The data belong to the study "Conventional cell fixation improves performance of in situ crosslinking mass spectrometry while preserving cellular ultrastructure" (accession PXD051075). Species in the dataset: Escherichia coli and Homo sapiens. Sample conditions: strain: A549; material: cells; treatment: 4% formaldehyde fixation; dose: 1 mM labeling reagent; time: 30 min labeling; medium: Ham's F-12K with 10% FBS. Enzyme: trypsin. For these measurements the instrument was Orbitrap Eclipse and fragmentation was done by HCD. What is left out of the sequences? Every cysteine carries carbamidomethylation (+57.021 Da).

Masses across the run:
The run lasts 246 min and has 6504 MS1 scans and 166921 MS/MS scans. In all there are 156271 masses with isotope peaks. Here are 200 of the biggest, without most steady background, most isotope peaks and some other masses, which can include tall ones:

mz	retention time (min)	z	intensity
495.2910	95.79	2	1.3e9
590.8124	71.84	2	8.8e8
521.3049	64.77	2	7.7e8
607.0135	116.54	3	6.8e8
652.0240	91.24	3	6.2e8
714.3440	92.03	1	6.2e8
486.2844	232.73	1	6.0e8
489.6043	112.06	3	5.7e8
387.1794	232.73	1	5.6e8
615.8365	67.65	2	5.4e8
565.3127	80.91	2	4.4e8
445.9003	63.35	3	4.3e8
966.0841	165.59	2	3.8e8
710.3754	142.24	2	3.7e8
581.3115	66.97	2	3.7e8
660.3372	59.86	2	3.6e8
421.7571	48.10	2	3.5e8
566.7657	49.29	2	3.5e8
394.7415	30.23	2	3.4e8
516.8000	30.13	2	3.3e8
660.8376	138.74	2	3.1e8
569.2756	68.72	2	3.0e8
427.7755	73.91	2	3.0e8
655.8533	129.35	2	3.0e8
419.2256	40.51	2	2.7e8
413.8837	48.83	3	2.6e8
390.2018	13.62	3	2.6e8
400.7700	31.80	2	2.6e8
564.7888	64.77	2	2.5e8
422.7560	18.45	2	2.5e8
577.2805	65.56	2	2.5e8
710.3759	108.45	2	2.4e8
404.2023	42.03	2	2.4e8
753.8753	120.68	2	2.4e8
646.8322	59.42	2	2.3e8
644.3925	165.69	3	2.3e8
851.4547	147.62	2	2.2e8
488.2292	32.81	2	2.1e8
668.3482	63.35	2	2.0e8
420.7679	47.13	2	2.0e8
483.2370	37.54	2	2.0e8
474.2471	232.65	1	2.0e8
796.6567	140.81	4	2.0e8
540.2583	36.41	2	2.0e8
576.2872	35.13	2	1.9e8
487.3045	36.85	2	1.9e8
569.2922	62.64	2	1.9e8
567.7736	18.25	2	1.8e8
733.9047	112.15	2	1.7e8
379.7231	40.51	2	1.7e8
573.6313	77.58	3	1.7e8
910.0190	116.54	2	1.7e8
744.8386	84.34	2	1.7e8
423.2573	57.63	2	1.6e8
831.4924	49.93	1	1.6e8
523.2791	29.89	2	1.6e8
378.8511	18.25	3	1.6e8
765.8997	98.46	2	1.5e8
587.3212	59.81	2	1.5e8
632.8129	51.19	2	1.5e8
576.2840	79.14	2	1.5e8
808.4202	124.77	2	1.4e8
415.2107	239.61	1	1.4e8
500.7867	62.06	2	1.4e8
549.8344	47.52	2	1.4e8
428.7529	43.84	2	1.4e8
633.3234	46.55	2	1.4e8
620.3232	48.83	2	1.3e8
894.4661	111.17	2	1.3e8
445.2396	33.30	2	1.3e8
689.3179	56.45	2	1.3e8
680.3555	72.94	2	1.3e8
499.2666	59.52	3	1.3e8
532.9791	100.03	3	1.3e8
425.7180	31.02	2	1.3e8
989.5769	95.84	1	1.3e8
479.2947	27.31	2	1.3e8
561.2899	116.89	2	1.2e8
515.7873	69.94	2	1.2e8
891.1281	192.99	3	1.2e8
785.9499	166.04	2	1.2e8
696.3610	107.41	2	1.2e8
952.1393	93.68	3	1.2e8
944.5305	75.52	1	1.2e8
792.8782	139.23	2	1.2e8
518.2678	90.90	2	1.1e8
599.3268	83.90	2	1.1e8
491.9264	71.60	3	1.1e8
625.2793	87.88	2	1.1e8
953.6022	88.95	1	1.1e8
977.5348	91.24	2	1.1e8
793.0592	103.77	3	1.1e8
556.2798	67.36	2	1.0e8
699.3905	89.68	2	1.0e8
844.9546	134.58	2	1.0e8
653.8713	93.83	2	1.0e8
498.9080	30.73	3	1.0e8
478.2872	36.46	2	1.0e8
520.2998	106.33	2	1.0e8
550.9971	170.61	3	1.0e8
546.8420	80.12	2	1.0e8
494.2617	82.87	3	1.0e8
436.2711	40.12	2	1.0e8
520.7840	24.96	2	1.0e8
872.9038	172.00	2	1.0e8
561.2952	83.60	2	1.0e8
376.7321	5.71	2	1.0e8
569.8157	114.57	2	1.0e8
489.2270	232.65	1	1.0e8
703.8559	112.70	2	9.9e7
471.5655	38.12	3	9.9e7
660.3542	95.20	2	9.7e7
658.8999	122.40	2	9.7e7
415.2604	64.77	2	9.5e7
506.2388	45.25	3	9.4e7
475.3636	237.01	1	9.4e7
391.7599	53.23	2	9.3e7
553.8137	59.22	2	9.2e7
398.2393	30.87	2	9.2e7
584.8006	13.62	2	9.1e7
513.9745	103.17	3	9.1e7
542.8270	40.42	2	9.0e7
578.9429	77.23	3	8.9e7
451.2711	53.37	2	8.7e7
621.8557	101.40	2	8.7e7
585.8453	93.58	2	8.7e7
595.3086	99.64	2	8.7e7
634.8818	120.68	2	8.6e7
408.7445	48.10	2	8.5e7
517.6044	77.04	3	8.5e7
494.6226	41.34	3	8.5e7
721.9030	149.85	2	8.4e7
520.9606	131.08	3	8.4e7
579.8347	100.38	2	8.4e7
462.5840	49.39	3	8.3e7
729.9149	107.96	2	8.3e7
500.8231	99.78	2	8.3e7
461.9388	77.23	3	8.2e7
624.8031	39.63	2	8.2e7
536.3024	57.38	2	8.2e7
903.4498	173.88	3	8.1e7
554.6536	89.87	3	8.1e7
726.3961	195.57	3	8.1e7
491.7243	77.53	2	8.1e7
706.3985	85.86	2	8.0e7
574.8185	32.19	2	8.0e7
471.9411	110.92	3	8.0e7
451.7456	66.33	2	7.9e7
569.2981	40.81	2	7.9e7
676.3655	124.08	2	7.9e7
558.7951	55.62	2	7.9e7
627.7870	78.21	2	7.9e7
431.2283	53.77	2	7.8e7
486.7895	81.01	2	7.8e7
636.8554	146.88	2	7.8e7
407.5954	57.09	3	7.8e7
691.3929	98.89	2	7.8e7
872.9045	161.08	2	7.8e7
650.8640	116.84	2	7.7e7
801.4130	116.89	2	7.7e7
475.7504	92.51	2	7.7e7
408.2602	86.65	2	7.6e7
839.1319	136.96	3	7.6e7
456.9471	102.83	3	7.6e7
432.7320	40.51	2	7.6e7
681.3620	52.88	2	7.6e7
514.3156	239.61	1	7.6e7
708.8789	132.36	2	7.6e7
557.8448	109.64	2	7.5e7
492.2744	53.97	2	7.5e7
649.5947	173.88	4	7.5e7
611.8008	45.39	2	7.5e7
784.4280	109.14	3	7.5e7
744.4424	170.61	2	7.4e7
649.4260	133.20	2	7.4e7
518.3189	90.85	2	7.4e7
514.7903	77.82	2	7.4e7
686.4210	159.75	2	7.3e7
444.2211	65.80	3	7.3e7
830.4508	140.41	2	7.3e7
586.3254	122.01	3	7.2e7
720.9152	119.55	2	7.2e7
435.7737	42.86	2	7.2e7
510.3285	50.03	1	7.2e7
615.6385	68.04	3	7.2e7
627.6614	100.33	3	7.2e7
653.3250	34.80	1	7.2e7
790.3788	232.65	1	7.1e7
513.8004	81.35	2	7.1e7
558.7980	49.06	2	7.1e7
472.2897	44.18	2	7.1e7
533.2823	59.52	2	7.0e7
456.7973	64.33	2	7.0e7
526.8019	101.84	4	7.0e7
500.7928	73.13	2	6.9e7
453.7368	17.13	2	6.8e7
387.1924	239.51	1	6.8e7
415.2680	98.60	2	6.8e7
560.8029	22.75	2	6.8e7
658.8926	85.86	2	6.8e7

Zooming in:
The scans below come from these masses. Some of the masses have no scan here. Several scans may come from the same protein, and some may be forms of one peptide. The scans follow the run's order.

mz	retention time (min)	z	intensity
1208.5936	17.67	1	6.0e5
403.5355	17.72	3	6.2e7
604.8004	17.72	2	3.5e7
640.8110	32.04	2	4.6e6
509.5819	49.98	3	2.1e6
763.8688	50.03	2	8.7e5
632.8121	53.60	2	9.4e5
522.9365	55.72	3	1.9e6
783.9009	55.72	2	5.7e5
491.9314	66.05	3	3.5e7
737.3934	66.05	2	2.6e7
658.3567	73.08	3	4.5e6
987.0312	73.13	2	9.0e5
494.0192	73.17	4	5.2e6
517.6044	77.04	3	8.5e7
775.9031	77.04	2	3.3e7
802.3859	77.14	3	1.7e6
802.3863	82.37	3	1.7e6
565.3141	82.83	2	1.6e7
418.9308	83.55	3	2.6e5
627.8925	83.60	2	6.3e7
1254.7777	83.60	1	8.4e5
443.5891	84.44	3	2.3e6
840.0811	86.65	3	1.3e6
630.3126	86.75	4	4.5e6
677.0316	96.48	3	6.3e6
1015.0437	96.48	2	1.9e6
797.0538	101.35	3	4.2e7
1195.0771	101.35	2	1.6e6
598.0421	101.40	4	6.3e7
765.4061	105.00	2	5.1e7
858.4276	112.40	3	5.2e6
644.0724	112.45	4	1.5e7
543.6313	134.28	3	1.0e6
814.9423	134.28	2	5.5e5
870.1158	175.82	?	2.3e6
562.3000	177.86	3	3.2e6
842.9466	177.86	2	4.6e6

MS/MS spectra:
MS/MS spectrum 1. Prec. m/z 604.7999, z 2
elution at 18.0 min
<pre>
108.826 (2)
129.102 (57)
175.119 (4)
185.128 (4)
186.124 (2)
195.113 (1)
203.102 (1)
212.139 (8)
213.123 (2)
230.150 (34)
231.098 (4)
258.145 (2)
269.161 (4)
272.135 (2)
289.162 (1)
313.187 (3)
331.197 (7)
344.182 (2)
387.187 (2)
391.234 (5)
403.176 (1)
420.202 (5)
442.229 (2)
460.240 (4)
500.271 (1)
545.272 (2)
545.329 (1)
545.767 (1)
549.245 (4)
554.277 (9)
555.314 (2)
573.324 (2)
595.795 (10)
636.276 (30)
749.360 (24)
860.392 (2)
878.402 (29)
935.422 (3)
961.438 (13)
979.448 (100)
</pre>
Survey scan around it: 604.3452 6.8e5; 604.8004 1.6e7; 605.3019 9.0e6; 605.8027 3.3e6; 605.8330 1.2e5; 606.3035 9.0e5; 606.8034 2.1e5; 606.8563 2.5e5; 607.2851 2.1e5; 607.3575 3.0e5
Explained peaks:
y1	175.119
internal-TE-28	203.102
b2-18	212.139
b2-17	213.123
b2	230.150
internal-TE	231.098
y2-17	272.135
y2	289.162
b3-18	313.187
b3	331.197
internal-TEI	344.182
y3-17	403.176
y3	420.202
b4-18	442.229
b4	460.240
y9-18^2+	545.272
a5	545.329
y9-17^2+	545.767
y4	549.245
y9^2+	554.277
b5-18	555.314
b5	573.324
parent-18^2+	595.795
y5	636.276
y6	749.360
y7-18	860.392
y7	878.402
y8-18	961.438
y8	979.448
Plausible peptides:
1. TKTEISEMNR - 99%

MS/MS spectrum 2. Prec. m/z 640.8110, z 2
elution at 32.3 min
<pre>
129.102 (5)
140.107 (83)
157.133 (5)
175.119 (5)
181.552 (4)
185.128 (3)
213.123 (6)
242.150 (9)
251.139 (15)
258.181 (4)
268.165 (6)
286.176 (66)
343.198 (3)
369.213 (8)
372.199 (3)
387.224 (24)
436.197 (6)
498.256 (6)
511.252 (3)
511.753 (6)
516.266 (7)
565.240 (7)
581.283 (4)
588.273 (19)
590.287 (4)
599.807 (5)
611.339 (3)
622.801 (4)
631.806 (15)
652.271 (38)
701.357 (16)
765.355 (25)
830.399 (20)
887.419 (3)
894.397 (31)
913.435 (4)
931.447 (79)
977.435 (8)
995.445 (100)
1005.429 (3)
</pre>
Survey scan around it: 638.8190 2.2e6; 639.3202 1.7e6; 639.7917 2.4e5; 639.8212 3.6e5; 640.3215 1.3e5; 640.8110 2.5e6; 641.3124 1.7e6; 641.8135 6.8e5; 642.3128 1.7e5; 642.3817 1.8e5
Explained peaks:
y1	175.119
a2	258.181
b2-18	268.165
b2	286.176
b3-18	369.213
y3-64	372.199
b3	387.224
y3	436.197
b4-18	498.256
b4	516.266
y4	565.240
y9-18^2+	581.283
y5-64	588.273
y9^2+	590.287
b5-18	611.339
parent-18^2+	631.806
y5	652.271
y6-64	701.357
y6	765.355
y7-64	830.399
y7	894.397
y8-64	931.447
y8-18	977.435
y8	995.445
Plausible peptides:
1. TK(+56.03)TEISEM(+15.99)NR - 90%

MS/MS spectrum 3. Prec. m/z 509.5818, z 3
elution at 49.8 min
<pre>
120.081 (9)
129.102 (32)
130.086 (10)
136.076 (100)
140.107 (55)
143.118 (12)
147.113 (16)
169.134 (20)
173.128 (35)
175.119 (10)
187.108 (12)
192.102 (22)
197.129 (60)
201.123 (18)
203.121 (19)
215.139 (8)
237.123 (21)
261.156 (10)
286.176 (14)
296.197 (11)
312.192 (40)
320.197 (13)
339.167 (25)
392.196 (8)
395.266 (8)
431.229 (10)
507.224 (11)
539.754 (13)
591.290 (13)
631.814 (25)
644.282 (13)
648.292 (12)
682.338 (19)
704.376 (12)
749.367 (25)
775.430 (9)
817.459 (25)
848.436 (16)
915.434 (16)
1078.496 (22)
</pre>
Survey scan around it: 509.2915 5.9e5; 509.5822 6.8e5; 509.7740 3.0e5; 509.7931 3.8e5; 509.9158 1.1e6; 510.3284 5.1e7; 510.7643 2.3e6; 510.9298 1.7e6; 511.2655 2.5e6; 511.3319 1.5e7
Explained peaks:
immonium F	120.081
a2	173.128
y1	175.119
b2	201.123
a3	320.197
b4-18	431.229
y9^2+	539.754
y5	591.290
y8-64	915.434
y9	1078.496
Plausible peptides:
1. SIFTVCLDATM(+15.99)PR - 90%

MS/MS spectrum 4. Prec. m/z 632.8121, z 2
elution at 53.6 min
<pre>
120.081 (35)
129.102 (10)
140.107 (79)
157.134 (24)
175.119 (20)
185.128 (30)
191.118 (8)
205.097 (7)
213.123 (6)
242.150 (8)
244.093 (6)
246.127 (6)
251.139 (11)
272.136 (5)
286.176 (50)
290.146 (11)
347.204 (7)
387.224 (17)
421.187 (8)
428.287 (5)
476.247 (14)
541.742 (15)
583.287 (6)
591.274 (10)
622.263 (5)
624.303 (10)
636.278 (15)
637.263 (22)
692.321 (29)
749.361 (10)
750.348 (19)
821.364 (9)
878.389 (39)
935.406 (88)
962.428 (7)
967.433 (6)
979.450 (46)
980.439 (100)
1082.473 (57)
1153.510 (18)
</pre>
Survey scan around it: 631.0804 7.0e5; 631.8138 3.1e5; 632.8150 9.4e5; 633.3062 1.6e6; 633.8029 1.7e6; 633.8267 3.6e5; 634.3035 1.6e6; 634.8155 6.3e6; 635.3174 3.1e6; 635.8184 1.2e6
Compared with scan 2, the neutral mass is about 16.00 Da lighter. Shared peaks include that scan's b2, b3 and y1. Shifted by that mass: scan 2's y5 to 636.278, y6 to 749.361, y8 to 979.450.
Explained peaks:
y1	175.119
y2-17	272.136
b2	286.176
b3	387.224
parent-17^2+	624.303
y5	636.278
y6	749.361
y8-17	962.428
y8	979.450
Plausible peptides:
1. TK(+56.03)TEISEMNR - 90%

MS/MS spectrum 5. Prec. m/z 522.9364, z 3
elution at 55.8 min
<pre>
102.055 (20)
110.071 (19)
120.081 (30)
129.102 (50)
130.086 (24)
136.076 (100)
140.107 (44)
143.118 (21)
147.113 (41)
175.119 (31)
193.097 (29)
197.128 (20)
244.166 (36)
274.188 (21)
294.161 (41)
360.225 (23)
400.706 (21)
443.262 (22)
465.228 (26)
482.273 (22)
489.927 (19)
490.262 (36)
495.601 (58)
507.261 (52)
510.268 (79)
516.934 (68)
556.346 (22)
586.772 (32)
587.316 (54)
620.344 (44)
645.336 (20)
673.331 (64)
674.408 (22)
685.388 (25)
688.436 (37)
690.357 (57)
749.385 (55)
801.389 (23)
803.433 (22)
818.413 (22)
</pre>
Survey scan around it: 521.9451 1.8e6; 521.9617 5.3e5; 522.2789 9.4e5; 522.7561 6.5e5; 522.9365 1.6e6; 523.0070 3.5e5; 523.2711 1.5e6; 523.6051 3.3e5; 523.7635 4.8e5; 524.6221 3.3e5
Explained peaks:
immonium E	102.055
y1-18	129.102
y1-17	130.086
immonium Y	136.076
y1	147.113
y3	360.225
b6-18^2+	400.706
y4-64	443.262
b7-18^2+	465.228
y4	507.261
b4-17	510.268
parent-18^3+	516.934
y5-64	556.346
y5	620.344
b5-17	673.331
y6-64	685.388
b5	690.357
y6	749.385
b6-17	801.389
b6	818.413
Plausible peptides:
1. QLREYQELM(+15.99)NVK - 99%

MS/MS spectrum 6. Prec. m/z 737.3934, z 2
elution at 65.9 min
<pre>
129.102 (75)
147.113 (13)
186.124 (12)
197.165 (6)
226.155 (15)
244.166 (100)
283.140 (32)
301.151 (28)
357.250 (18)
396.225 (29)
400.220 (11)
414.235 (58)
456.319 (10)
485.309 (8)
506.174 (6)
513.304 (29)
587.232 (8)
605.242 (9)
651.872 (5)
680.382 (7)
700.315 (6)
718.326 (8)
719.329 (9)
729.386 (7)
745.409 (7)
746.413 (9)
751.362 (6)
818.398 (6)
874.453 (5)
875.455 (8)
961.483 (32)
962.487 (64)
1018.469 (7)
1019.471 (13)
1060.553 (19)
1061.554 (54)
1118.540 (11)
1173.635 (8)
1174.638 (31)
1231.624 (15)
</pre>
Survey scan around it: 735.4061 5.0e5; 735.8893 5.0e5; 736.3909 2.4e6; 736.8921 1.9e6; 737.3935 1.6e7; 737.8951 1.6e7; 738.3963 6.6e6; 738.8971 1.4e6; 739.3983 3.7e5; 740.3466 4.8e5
Explained peaks:
y1-18	129.102
y1	147.113
internal-GK	186.124
y2-18	226.155
y2	244.166
b3-18	283.140
b3	301.151
y3	357.250
b4-18	396.225
b4	414.235
y4	456.319
a5	485.309
b5	513.304
y7	745.409
y8	874.453
y9	961.483
b10	1018.469
y10	1060.553
y11	1173.635
Plausible peptides:
1. DGKLVSESSDVLPK - 99%

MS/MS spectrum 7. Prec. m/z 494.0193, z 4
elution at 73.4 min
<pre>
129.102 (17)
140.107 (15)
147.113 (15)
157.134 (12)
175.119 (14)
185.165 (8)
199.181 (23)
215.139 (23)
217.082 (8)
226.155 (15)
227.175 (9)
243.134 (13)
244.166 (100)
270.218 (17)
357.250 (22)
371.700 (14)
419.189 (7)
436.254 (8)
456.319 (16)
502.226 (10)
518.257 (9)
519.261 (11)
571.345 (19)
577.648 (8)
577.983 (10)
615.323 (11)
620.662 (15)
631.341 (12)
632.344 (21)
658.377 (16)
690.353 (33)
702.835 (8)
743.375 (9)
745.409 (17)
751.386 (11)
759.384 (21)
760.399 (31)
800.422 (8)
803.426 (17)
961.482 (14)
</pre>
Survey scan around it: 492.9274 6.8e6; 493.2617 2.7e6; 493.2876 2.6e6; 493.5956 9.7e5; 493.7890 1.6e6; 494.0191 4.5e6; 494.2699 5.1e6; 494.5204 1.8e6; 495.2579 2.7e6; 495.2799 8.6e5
Compared with scan 6, the neutral mass is about 499.28 Da heavier. Shared peaks include scan 6's y1, y2, y3, y4, y7 and y9. Moved by the same mass: that scan's b3 to 800.422 (b7 here).
Explained peaks:
y1-18	129.102
y1	147.113
a2	215.139
internal-SE	217.082
y2-18	226.155
b2	243.134
y2	244.166
y3	357.250
y4	456.319
internal-ETRD	502.226
y5	571.345
y16^3+	577.648
y16^3+ 13C	577.983
y17^3+	620.662
y6	658.377
y7	745.409
b7	800.422
y9	961.482
Plausible peptides:
1. IETRDGKLVSESSDVLPK - 99%

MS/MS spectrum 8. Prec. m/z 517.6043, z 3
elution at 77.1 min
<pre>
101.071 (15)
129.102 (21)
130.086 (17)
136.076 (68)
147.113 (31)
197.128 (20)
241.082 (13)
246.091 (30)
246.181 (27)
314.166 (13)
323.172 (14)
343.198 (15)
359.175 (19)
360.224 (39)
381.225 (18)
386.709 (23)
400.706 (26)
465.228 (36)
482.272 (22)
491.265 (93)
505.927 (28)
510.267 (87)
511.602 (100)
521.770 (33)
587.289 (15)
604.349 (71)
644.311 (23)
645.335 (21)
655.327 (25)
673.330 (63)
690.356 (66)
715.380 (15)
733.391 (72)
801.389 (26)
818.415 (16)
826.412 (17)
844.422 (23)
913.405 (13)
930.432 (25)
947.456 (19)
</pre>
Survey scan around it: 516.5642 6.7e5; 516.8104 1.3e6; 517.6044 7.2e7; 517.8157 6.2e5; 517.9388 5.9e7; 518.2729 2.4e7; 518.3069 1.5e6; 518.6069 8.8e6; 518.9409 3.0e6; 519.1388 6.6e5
Against scan 5, the neutral mass is about 16.00 Da lighter. The peaks in common include that scan's b5, b6, y1 and y3. Shifted by that mass: that scan's y4 to 491.265, y5 to 604.349, y6 to 733.391.
Explained peaks:
a1	101.071
y1-18	129.102
y1-17	130.086
immonium Y	136.076
y1	147.113
internal-MN	246.091
y2	246.181
y3-17	343.198
internal-LMN	359.175
y3	360.224
b3-17	381.225
b6-18^2+	400.706
b7-18^2+	465.228
y4	491.265
b4-17	510.267
parent-18^3+	511.602
b8-18^2+	521.770
b9-18^2+	587.289
y5	604.349
b10-18^2+	644.311
y10^2+	655.327
b5-17	673.330
b5	690.356
y6-18	715.380
y6	733.391
b6-17	801.389
b6	818.415
y7-17	844.422
b7-17	930.432
b7	947.456
Plausible peptides:
1. QLREYQELMNVK - 99%

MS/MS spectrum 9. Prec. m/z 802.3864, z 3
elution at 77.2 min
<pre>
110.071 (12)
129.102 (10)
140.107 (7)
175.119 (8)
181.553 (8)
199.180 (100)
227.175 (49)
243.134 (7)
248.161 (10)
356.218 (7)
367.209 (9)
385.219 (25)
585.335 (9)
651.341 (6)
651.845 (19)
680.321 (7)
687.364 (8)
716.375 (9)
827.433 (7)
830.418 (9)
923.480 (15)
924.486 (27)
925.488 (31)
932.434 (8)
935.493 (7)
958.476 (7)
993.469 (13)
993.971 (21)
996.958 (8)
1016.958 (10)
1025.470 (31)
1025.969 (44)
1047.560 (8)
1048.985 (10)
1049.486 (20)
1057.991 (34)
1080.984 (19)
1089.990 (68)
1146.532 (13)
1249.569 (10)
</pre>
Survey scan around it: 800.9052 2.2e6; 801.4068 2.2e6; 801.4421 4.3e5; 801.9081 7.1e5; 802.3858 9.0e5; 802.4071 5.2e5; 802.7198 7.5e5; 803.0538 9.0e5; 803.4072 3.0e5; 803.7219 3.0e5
Explained peaks:
immonium H	110.071
y1-18	129.102
a2	199.180
b2	227.175
internal-LE	243.134
y2	248.161
b3	356.218
y3-18	367.209
y3	385.219
y5	585.335
y6	716.375
y7	830.418
y16^2+	932.434
y8	958.476
y18-64^2+	993.469
y18-64^2+ 13C	993.971
y17^2+	996.958
y18-17^2+	1016.958
y18^2+	1025.470
y18^2+ 13C	1025.969
y19-64^2+	1057.991
y19-18^2+	1080.984
y19^2+	1089.990
y20^2+	1146.532
y11	1249.569
Plausible peptides:
1. LLEGEESRLESGM(+15.99)QNMSIHTK - 99%

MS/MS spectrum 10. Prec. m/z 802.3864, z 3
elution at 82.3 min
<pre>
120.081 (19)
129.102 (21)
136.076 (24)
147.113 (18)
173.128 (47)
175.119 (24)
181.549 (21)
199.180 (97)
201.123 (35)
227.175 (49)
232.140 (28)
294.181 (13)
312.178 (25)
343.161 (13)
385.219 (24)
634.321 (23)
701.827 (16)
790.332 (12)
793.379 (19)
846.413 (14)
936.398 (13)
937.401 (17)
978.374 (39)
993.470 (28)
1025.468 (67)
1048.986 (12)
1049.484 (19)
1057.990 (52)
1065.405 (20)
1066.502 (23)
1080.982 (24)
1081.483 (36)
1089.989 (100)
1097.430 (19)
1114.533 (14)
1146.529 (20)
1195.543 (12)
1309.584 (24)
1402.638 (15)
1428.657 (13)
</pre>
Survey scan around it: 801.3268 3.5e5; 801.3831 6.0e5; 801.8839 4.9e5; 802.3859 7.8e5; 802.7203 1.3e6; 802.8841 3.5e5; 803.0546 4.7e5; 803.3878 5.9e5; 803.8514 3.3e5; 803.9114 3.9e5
The same precursor as scan 9, but 5 min later. A modification may sit on another residue here, which would move the fragments between the two sites. Recurring here: scan 9's b2, y3, y18^2+, y19^2+ and y20^2+.
Explained peaks:
y1-18	129.102
y1	147.113
internal-SI-28	173.128
a2	199.180
internal-SI	201.123
b2	227.175
y3	385.219
y7	846.413
y18-64^2+	993.470
y18^2+	1025.468
y19-64^2+	1057.990
y19-18^2+	1080.982
y19-17^2+	1081.483
y19^2+	1089.989
y20-64^2+	1114.533
y20^2+	1146.529
Plausible peptides:
1. LLEGEESRLESGMQNM(+15.99)SIHTK - 80%
2. LLEGEESRLESGM(+15.99)QNMSIHTK - 10%
Localization is not certain.

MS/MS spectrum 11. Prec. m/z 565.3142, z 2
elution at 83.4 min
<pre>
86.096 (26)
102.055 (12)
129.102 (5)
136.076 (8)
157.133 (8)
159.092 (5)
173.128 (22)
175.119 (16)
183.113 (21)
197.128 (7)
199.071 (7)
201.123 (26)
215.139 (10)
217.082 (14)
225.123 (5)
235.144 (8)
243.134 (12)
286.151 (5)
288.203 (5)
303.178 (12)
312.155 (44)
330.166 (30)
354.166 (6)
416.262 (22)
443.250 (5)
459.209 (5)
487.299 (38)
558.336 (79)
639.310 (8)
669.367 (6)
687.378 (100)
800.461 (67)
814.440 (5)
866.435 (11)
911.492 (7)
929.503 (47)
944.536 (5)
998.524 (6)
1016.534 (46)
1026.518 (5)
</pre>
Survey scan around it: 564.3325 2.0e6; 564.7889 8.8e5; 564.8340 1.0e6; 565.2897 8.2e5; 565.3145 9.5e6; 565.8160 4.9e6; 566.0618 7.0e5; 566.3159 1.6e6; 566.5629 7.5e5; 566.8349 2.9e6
Explained peaks:
immonium L/I	86.096
immonium E	102.055
a2	173.128
y1	175.119
b2-18	183.113
internal-SE-18	199.071
b2	201.123
internal-EL-28	215.139
internal-SE	217.082
internal-EL-18	225.123
internal-EL	243.134
y2-17	286.151
y2	303.178
b3-18	312.155
b3	330.166
y3	416.262
b4	443.250
internal-SELE	459.209
y4	487.299
y5	558.336
y6-18	669.367
y6	687.378
y7	800.461
y8-18	911.492
y8	929.503
y9-18	998.524
y9	1016.534
Plausible peptides:
1. LSELEAALQR - 99%

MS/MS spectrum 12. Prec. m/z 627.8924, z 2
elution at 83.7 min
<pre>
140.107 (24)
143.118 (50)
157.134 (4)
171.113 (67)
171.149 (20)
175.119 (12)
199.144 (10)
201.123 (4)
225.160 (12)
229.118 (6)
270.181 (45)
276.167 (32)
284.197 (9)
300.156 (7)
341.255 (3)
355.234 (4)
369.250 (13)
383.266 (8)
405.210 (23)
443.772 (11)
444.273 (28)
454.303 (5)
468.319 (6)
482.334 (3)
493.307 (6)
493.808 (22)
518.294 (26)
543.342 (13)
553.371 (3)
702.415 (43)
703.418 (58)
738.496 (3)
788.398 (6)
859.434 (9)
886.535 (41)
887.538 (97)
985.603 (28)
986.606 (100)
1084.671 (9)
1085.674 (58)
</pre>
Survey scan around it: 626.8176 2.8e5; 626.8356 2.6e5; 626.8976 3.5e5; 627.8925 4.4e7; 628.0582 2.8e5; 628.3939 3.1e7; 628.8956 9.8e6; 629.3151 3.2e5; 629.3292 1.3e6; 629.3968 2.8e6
Explained peaks:
a2	143.118
b2	171.113
internal-VV-28	171.149
y1	175.119
internal-VV	199.144
b3	270.181
y2	276.167
internal-VK(+56.03)	284.197
a4	341.255
b4	369.250
internal-VVK(+56.03)	383.266
y3	405.210
y6^2+	443.772
internal-VK(+56.03)K(+56.03)	468.319
internal-K(+56.03)K(+56.03)I	482.334
y7^2+	493.307
y4	518.294
b5	553.371
y5	702.415
y6	886.535
y7	985.603
y8	1084.671
Plausible peptides:
1. AVVVK(+56.03)K(+56.03)IETR - 90%

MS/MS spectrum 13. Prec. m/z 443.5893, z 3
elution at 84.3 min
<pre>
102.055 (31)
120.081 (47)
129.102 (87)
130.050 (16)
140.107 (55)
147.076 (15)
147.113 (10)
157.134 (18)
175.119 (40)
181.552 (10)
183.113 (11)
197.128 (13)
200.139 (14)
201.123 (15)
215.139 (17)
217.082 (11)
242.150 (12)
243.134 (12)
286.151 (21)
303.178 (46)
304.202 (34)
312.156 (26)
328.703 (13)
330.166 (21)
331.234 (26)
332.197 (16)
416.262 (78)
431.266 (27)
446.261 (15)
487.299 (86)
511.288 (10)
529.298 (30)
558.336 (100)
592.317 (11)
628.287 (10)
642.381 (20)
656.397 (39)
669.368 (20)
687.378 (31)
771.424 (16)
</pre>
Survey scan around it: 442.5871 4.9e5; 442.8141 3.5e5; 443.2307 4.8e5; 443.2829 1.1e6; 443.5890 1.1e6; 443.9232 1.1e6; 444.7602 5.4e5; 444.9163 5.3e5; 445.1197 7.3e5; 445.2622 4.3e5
Against scan 11, this peptide measures about 199.13 Da heavier. Shared peaks include scan 11's y1, y2, y3, y4, y5 and y6. Shifted by that mass: scan 11's b3 to 529.298 (b5 here), b4 to 642.381 (b6 here).
Explained peaks:
immonium E	102.055
y1	175.119
b2-17	183.113
b2	200.139
internal-LS	201.123
internal-EL-28	215.139
internal-SE	217.082
internal-LQ	242.150
internal-EL	243.134
y2-17	286.151
y2	303.178
internal-LSE-18	312.156
internal-LSE	330.166
y3	416.262
y4	487.299
b5-18	511.288
b5	529.298
y5	558.336
b6	642.381
y6-18	669.368
y6	687.378
b7	771.424
Plausible peptides:
1. AKLSELEAALQR - 99%

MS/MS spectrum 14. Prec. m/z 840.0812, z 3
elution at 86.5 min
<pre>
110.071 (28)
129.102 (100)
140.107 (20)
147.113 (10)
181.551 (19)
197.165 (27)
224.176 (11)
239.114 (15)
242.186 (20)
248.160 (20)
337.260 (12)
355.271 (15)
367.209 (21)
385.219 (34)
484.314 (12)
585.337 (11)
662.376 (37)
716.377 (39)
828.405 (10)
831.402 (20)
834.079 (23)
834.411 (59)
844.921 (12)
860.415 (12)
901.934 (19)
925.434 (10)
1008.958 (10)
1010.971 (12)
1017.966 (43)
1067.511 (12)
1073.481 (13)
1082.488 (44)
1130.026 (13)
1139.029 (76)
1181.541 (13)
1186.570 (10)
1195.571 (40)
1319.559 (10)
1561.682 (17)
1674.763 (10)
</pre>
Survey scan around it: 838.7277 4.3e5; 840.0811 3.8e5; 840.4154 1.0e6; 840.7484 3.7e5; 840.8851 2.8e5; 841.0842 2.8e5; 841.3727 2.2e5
Compared with scan 9, this peptide measures about 113.08 Da heavier. Shared peaks include that scan's y2, y3, y5 and y6.
Explained peaks:
immonium H	110.071
y1-18	129.102
y1	147.113
b2-18	224.176
internal-HT	239.114
b2	242.186
y2	248.160
b3-18	337.260
b3	355.271
y3-18	367.209
y3	385.219
b4	484.314
y5	585.337
y6	716.377
y7	831.402
parent-18^3+	834.079
parent-17^3+	834.411
y15^2+	860.415
b16^2+	901.934
y18-18^2+	1008.958
b18^2+	1010.971
y18^2+	1017.966
b19^2+	1067.511
y9-17	1073.481
y19^2+	1082.488
y20-18^2+	1130.026
y20^2+	1139.029
b21^2+	1186.570
y21^2+	1195.571
Plausible peptides:
1. KLLEGEESRLESGMQN(+0.98)MSIHTK - 98%

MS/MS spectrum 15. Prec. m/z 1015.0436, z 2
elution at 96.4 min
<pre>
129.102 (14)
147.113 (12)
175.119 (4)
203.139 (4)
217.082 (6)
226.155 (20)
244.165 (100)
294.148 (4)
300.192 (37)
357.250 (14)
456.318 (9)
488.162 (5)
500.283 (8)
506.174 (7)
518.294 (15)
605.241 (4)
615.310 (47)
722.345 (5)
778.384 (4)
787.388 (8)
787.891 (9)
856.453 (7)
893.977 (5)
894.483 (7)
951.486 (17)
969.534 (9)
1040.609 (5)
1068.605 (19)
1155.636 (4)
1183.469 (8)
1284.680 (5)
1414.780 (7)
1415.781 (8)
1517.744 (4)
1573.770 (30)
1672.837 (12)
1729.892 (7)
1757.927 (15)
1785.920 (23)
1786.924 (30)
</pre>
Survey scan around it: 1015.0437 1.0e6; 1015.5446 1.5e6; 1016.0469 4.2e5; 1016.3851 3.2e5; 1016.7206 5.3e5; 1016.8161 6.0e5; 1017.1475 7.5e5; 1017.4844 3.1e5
Against scan 7, the neutral mass is about 56.02 Da heavier. Recurring here: scan 7's y1, y2, y3 and y4. Moved by the same mass: that scan's b7 to 856.453.
Explained peaks:
y1-18	129.102
y1	147.113
internal-SE	217.082
y2-18	226.155
y2	244.165
internal-LVS	300.192
y3	357.250
y4	456.318
b4	500.283
b5	615.310
b14-18^2+	778.384
b14^2+	787.388
b14^2+ 13C	787.891
b7	856.453
y16^2+	893.977
y16^2+ 13C	894.483
b8	969.534
a9	1040.609
b9	1068.605
b10	1155.636
b11	1284.680
y13	1414.780
y13 13C	1415.781
b14	1573.770
b15	1672.837
a16	1757.927
b16	1785.920
b16 13C	1786.924
Plausible peptides:
1. IETRDGK(+56.03)LVSESSDVLPK - 90%

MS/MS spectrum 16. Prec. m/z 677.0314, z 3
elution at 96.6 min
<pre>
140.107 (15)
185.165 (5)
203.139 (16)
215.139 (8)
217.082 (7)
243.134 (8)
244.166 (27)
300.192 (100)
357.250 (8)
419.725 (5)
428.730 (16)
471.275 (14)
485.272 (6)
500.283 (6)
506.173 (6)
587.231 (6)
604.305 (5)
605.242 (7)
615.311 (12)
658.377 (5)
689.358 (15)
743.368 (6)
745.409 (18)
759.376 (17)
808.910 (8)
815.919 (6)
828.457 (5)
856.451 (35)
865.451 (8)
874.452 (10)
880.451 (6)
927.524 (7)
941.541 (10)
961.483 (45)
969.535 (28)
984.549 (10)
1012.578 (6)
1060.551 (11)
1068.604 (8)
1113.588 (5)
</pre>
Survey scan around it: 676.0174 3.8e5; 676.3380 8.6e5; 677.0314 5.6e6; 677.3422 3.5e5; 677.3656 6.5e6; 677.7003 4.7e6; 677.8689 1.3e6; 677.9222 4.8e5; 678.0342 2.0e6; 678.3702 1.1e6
Same neutral mass as scan 15, in a different charge state and at about the same time. The peaks in common include scan 15's b4, b5, b7, b8, b9, y2 and y3.
Explained peaks:
a2	215.139
internal-SE	217.082
b2	243.134
y2	244.166
internal-LVS	300.192
y3	357.250
b7-18^2+	419.725
b7^2+	428.730
b8^2+	485.272
b4	500.283
b5	615.311
y6	658.377
y7	745.409
a7	828.457
b7	856.451
y8	874.452
a8	941.541
y9	961.483
b8	969.535
y10	1060.551
b9	1068.604
Plausible peptides:
1. IETRDGK(+56.03)LVSESSDVLPK - 90%

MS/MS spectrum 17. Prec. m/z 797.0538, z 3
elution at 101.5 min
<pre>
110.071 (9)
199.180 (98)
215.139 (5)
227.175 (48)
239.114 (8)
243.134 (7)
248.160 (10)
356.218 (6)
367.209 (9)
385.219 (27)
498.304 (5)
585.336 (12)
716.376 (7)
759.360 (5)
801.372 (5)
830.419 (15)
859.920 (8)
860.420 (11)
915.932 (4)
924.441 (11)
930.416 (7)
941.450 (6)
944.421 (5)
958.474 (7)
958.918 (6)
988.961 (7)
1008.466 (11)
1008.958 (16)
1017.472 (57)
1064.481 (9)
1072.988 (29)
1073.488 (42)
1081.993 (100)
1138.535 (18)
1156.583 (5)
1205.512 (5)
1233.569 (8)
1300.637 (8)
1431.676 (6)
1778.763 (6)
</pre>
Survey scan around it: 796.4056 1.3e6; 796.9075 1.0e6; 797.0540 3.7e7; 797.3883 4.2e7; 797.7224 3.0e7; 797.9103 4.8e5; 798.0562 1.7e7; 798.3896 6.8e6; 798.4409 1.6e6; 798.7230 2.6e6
Relative to scan 9, the neutral mass is about 16.00 Da lighter. The peaks in common include scan 9's b2, b3, y2, y3, y5, y6, y7 and y8. Moved by the same mass, divided by the ion's charge: scan 9's y11 to 1233.569, y16^2+ to 924.441, y17^2+ to 988.961, y18^2+ to 1017.472, y19^2+ to 1081.993.
Explained peaks:
immonium H	110.071
a2	199.180
internal-LE-28	215.139
b2	227.175
internal-HT	239.114
internal-LE	243.134
y2	248.160
b3	356.218
y3-18	367.209
y3	385.219
y4	498.304
y5	585.336
y6	716.376
y20^3+	759.360
y7	830.419
y15^2+	859.920
y15^2+ 13C	860.420
y16-17^2+	915.932
y16^2+	924.441
y8-17	941.450
y8	958.474
y17^2+	988.961
y18-18^2+	1008.466
y18-17^2+	1008.958
y18^2+	1017.472
y19-18^2+	1072.988
y19-17^2+	1073.488
y19^2+	1081.993
y20^2+	1138.535
b10	1156.583
y11	1233.569
b12	1300.637
b13	1431.676
Plausible peptides:
1. LLEGEESRLESGMQNMSIHTK - 99%

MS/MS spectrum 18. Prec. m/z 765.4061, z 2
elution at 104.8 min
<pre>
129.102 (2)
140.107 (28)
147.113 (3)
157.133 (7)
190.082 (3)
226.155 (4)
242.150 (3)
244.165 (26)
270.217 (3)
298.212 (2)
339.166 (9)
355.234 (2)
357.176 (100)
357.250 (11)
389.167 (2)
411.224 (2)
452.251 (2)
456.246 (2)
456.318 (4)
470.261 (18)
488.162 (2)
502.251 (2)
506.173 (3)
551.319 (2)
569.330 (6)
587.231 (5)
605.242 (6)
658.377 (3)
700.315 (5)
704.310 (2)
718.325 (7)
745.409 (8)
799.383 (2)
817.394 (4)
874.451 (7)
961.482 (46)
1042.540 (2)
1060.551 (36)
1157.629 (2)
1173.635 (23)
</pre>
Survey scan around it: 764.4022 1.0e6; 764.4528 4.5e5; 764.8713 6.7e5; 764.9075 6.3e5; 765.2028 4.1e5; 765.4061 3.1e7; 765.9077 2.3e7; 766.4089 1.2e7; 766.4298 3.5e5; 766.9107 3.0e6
Compared with scan 6, the neutral mass is about 56.03 Da heavier. Recurring here: that scan's y2, y3, y4, y7, y8, y9, y10 and y11. Shifted by that mass: scan 6's b3 to 357.176, b4 to 470.261, b5 to 569.330.
Explained peaks:
y1-18	129.102
y1	147.113
y2-18	226.155
internal-GK(+56.03)	242.150
y2	244.165
internal-K(+56.03)L-28	270.217
internal-K(+56.03)L	298.212
b3-18	339.166
internal-GK(+56.03)L	355.234
b3	357.176
y3	357.250
internal-SSDV	389.167
b4-18	452.251
y4	456.318
b4	470.261
b5-18	551.319
b5	569.330
y6	658.377
y7	745.409
y8	874.451
y9	961.482
y10-18	1042.540
y10	1060.551
y11	1173.635
Plausible peptides:
1. DGK(+56.03)LVSESSDVLPK - 90%

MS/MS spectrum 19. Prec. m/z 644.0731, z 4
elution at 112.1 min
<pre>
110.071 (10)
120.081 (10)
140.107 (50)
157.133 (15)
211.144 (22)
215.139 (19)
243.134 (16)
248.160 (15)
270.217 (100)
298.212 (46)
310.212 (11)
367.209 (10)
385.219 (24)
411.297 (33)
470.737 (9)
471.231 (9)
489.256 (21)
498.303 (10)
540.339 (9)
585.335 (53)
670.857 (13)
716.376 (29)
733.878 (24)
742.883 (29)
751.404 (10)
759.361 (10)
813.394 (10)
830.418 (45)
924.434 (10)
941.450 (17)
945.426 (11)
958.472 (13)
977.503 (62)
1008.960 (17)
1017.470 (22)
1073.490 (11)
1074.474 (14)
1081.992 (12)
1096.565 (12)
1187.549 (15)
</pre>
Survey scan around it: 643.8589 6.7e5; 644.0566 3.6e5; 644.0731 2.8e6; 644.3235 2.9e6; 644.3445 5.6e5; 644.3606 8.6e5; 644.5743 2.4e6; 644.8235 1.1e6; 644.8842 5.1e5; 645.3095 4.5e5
Explained peaks:
immonium H	110.071
a1	157.133
internal-LE-28	215.139
internal-LE	243.134
y2	248.160
a2	270.217
b2	298.212
y3-18	367.209
y3	385.219
b3	411.297
y8-18^2+	470.737
y8-17^2+	471.231
y4	498.303
b4	540.339
y5	585.335
b11^2+	670.857
y6	716.376
b13-18^2+	733.878
b13^2+	742.883
y20^3+	759.361
y7-17	813.394
y7	830.418
y16^2+	924.434
y8-17	941.450
y8	958.472
y18-17^2+	1008.960
y18^2+	1017.470
y19-17^2+	1073.490
y19^2+	1081.992
Plausible peptides:
1. K(+56.03)LLEGEESRLESGMQNMSIHTK - 45%
2. (+56.03)-KLLEGEESRLESGMQNMSIHTK - 40%
Localization is not certain.

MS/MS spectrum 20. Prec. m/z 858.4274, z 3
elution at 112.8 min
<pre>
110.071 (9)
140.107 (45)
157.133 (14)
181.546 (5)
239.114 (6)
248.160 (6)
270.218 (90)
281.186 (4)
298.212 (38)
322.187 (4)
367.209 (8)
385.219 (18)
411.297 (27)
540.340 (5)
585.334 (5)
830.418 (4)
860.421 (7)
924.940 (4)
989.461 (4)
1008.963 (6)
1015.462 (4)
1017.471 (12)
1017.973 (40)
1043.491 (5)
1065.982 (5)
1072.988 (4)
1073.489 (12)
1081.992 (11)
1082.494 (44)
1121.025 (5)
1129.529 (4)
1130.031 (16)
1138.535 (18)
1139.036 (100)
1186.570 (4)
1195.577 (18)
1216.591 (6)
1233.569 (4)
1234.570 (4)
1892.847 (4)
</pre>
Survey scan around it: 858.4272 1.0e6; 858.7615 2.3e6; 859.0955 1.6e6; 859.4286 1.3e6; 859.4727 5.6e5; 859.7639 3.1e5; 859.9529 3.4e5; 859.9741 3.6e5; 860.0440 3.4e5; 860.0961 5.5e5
Explained peaks:
immonium H	110.071
a1	157.133
internal-HT	239.114
y2	248.160
a2	270.218
b2-17	281.186
b2	298.212
y3-18	367.209
y3	385.219
b3	411.297
b4	540.340
y5	585.334
y7	830.418
y18-17^2+	1008.963
y18^2+	1017.471
y19-18^2+	1072.988
y19-17^2+	1073.489
y19^2+	1081.992
y20-17^2+	1130.031
y20^2+	1138.535
y21-17^2+	1186.570
y11	1233.569
y11 13C	1234.570
Plausible peptides:
1. K(+56.03)LLEGEESRLESGMQNMSIHTK - 40%

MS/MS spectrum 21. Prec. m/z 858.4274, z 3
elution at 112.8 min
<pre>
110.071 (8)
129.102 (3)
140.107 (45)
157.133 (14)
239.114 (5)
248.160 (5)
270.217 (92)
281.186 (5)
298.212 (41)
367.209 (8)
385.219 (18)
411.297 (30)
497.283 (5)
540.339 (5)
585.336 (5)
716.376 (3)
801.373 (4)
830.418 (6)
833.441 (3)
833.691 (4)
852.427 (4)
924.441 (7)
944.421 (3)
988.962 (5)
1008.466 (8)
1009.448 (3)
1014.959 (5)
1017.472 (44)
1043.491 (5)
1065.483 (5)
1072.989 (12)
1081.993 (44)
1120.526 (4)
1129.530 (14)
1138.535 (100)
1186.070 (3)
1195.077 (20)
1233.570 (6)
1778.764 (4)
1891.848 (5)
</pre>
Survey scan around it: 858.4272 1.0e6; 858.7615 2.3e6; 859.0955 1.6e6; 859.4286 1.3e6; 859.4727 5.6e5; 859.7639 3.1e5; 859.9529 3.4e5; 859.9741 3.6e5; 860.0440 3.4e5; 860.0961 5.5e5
Compared with scan 14, the neutral mass is about 55.04 Da heavier. Recurring here: scan 14's y2, y3, y5 and y6.
Explained peaks:
immonium H	110.071
y1-18	129.102
a1	157.133
internal-HT	239.114
y2	248.160
a2	270.217
b2-17	281.186
b2	298.212
y3-18	367.209
y3	385.219
b3	411.297
b4	540.339
y5	585.336
y6	716.376
y7	830.418
parent-18^3+	852.427
y16^2+	924.441
y17^2+	988.962
y18-18^2+	1008.466
y18^2+	1017.472
y19-18^2+	1072.989
y19^2+	1081.993
y20^2+	1138.535
y21-18^2+	1186.070
y21^2+	1195.077
y11	1233.570
Plausible peptides:
1. K(+56.03)LLEGEESRLESGMQNMSIHTK - 90%

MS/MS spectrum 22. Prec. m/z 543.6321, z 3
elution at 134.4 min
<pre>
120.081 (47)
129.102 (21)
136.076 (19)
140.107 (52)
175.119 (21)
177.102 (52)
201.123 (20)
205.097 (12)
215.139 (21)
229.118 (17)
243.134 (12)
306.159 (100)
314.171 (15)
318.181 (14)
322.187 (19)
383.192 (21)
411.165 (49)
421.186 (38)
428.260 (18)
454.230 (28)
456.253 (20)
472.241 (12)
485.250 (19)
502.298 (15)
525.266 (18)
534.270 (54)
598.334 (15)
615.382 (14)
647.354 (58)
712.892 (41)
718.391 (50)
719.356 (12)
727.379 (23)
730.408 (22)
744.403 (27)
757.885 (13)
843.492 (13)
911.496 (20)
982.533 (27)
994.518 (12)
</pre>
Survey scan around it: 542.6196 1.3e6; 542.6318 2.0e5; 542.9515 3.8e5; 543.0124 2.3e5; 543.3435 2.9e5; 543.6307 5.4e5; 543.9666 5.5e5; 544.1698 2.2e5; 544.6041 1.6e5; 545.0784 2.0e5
Explained peaks:
immonium Y	136.076
y1	175.119
internal-LD-28	201.123
internal-LE-28	215.139
internal-LD	229.118
internal-LE	243.134
y2	306.159
internal-EK(+56.03)	314.171
b3	322.187
y3	421.186
b7^2+	456.253
b4	485.250
y4	534.270
b5	598.334
y5	647.354
y6	718.391
b6	727.379
b7	911.496
b8	982.533
Plausible peptides:
1. LAHYLEK(+56.03)ALLDMR - 90%

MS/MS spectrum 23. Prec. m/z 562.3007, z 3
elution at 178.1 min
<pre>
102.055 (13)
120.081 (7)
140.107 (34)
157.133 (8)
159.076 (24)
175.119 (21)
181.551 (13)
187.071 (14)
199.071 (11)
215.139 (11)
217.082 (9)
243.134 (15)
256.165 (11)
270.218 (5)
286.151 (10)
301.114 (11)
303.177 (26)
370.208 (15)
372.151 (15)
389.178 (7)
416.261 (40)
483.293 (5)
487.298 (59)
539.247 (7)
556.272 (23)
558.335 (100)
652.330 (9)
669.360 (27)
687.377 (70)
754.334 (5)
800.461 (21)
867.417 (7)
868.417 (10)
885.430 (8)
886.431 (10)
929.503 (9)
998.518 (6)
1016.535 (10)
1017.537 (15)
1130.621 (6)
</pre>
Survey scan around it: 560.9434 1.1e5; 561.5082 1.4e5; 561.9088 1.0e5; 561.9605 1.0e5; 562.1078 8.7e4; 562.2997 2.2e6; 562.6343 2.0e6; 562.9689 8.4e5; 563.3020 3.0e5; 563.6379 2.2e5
Relative to scan 13, this peptide measures about 356.13 Da heavier. Recurring here: that scan's y1, y2, y3, y4, y5 and y6. Shifted by that mass: scan 13's b2 to 556.272 (b5 here), b5 to 885.430 (b8 here), b6 to 998.518 (b9 here).
Explained peaks:
immonium E	102.055
a2	159.076
y1	175.119
b2	187.071
internal-SE-18	199.071
internal-EL-28	215.139
internal-SE	217.082
internal-EL	243.134
internal-AK(+56.03)	256.165
y2-17	286.151
b3	301.114
y2	303.177
internal-NAK(+56.03)	370.208
b4	372.151
y3	416.261
internal-NAK(+56.03)L	483.293
y4	487.298
b5-17	539.247
b5	556.272
y5	558.335
b6-17	652.330
b6	669.360
y6	687.377
y7	800.461
b8-18	867.417
b8	885.430
y8	929.503
b9	998.518
y9	1016.535
Plausible peptides:
1. DANAK(+56.03)LSELEAALQR - 90%

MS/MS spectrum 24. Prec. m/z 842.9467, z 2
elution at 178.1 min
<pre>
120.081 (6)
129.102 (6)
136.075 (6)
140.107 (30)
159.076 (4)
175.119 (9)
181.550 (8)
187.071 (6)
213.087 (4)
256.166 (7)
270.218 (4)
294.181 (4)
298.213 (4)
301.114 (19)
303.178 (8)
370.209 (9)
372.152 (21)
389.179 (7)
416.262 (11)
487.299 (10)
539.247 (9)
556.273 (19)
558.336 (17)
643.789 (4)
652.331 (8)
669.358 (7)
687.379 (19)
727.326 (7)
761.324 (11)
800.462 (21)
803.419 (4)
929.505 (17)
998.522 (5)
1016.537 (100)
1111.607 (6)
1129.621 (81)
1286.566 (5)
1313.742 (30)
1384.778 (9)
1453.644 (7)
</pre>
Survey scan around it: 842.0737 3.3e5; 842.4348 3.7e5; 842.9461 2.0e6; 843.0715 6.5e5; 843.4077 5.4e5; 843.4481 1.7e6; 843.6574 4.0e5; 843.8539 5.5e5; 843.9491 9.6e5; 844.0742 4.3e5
The same neutral mass as scan 23, at another charge and at about the same time. Shared peaks include that scan's y2, y3, y4, y5, y6, y7, y8 and y9.
Explained peaks:
a2	159.076
y1	175.119
b2	187.071
internal-AK(+56.03)	256.166
internal-K(+56.03)L-28	270.218
internal-K(+56.03)L	298.213
b3	301.114
y2	303.178
internal-NAK(+56.03)	370.209
b4	372.152
y3	416.262
y4	487.299
b5-17	539.247
b5	556.273
y5	558.336
b6-17	652.331
b6	669.358
y6	687.379
y7	800.462
y8	929.505
b9	998.522
y9	1016.537
y10-18	1111.607
y10	1129.621
y11	1313.742
y12	1384.778
Plausible peptides:
1. DANAK(+56.03)LSELEAALQR - 90%

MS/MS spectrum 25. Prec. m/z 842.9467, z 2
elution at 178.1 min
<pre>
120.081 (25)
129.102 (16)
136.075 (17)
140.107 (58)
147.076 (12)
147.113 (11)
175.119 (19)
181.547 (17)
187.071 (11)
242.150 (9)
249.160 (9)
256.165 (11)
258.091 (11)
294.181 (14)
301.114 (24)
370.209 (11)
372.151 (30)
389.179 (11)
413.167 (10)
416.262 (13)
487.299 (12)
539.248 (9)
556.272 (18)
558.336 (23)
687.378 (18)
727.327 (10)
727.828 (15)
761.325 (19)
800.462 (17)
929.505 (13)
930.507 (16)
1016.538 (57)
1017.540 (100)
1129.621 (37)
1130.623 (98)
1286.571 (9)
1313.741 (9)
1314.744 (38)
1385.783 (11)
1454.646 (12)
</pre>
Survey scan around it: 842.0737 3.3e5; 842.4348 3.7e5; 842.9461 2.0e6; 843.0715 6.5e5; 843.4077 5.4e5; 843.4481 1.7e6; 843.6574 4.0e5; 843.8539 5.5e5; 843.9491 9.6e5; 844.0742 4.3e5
The same precursor as scan 24 and at about the same time. The peaks in common include that scan's y4, y5, y6, y7, y8, y9, y10 and y11.
Explained peaks:
y1	175.119
b2	187.071
internal-AAL	256.165
b3	301.114
internal-NAK(+56.03)	370.209
b4	372.151
y3	416.262
y4	487.299
b5-17	539.248
b5	556.272
y5	558.336
y6	687.378
y7	800.462
y8	929.505
y9	1016.538
y10	1129.621
y11	1313.741
Plausible peptides:
1. DANAK(+56.03)LSELEAALQR - 90%

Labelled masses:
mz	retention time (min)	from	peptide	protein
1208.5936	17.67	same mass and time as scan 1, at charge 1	TKTEISEMNR	KRT8 (or a close relative)
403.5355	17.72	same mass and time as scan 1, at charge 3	TKTEISEMNR	KRT8 (or a close relative)
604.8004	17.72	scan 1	TKTEISEMNR	KRT8 (or a close relative)
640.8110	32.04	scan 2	TK(+56.03)TEISEM(+15.99)NR	KRT8 (or a close relative)
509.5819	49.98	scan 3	SIFTVCLDATM(+15.99)PR	CRAT
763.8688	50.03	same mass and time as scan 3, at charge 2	SIFTVCLDATM(+15.99)PR	CRAT
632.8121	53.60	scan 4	TK(+56.03)TEISEMNR	KRT8 (or a close relative)
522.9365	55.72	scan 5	QLREYQELM(+15.99)NVK	KRT8 (or a close relative)
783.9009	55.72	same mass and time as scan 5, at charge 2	QLREYQELM(+15.99)NVK	KRT8 (or a close relative)
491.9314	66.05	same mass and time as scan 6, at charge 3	DGKLVSESSDVLPK	KRT8 (or a close relative)
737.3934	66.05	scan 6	DGKLVSESSDVLPK	KRT8 (or a close relative)
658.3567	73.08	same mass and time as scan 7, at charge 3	IETRDGKLVSESSDVLPK	KRT8 (or a close relative)
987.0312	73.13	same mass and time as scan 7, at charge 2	IETRDGKLVSESSDVLPK	KRT8 (or a close relative)
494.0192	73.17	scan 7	IETRDGKLVSESSDVLPK	KRT8 (or a close relative)
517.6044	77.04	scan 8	QLREYQELMNVK	KRT8 (or a close relative)
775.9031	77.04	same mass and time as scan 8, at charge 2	QLREYQELMNVK	KRT8 (or a close relative)
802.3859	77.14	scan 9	LLEGEESRLESGM(+15.99)QNMSIHTK	KRT8 (or a close relative)
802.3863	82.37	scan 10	LLEGEESRLESGMQNM(+15.99)SIHTK (site uncertain)	KRT8 (or a close relative)
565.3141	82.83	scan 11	LSELEAALQR	KRT8 (or a close relative)
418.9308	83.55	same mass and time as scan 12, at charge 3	AVVVK(+56.03)K(+56.03)IETR	KRT8 (or a close relative)
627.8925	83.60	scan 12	AVVVK(+56.03)K(+56.03)IETR	KRT8 (or a close relative)
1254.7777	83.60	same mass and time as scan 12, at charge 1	AVVVK(+56.03)K(+56.03)IETR	KRT8 (or a close relative)
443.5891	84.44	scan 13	AKLSELEAALQR	KRT8 (or a close relative)
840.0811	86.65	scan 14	KLLEGEESRLESGMQN(+0.98)MSIHTK	KRT8 (or a close relative)
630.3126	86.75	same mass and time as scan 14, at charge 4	KLLEGEESRLESGMQN(+0.98)MSIHTK	KRT8 (or a close relative)
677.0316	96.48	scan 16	IETRDGK(+56.03)LVSESSDVLPK	KRT8 (or a close relative)
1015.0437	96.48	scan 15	IETRDGK(+56.03)LVSESSDVLPK	KRT8 (or a close relative)
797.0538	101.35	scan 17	LLEGEESRLESGMQNMSIHTK	KRT8 (or a close relative)
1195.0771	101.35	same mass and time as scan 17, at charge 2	LLEGEESRLESGMQNMSIHTK	KRT8 (or a close relative)
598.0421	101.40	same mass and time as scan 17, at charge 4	LLEGEESRLESGMQNMSIHTK	KRT8 (or a close relative)
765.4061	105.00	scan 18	DGK(+56.03)LVSESSDVLPK	KRT8 (or a close relative)
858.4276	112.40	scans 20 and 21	K(+56.03)LLEGEESRLESGMQNMSIHTK	KRT8 (or a close relative)
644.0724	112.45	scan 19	K(+56.03)LLEGEESRLESGMQNMSIHTK (site uncertain)	KRT8 (or a close relative)
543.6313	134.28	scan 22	LAHYLEK(+56.03)ALLDMR	CRAT
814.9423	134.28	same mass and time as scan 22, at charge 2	LAHYLEK(+56.03)ALLDMR	CRAT
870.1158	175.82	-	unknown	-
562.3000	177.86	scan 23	DANAK(+56.03)LSELEAALQR	KRT8 (or a close relative)
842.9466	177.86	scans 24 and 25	DANAK(+56.03)LSELEAALQR	KRT8 (or a close relative)

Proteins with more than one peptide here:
- Scans 1, 2, 4, 5, 6, 7, 8, 9, 10, 11, 12, 13, 14, 15, 16, 17, 18, 19, 21, 23, 24 and 25: 10 peptides of Keratin, type II cytoskeletal 8 (KRT8, P05787). These scans cover residues 303-312, 348-362, 370-381, 393-414 and 460-483 of its 483 residues. Scan 20 may belong here too.
- Scans 3 and 22: 2 peptides of Carnitine O-acetyltransferase (CRAT, P43155). These scans cover residues 282-294 and 603-615 of its 626 residues.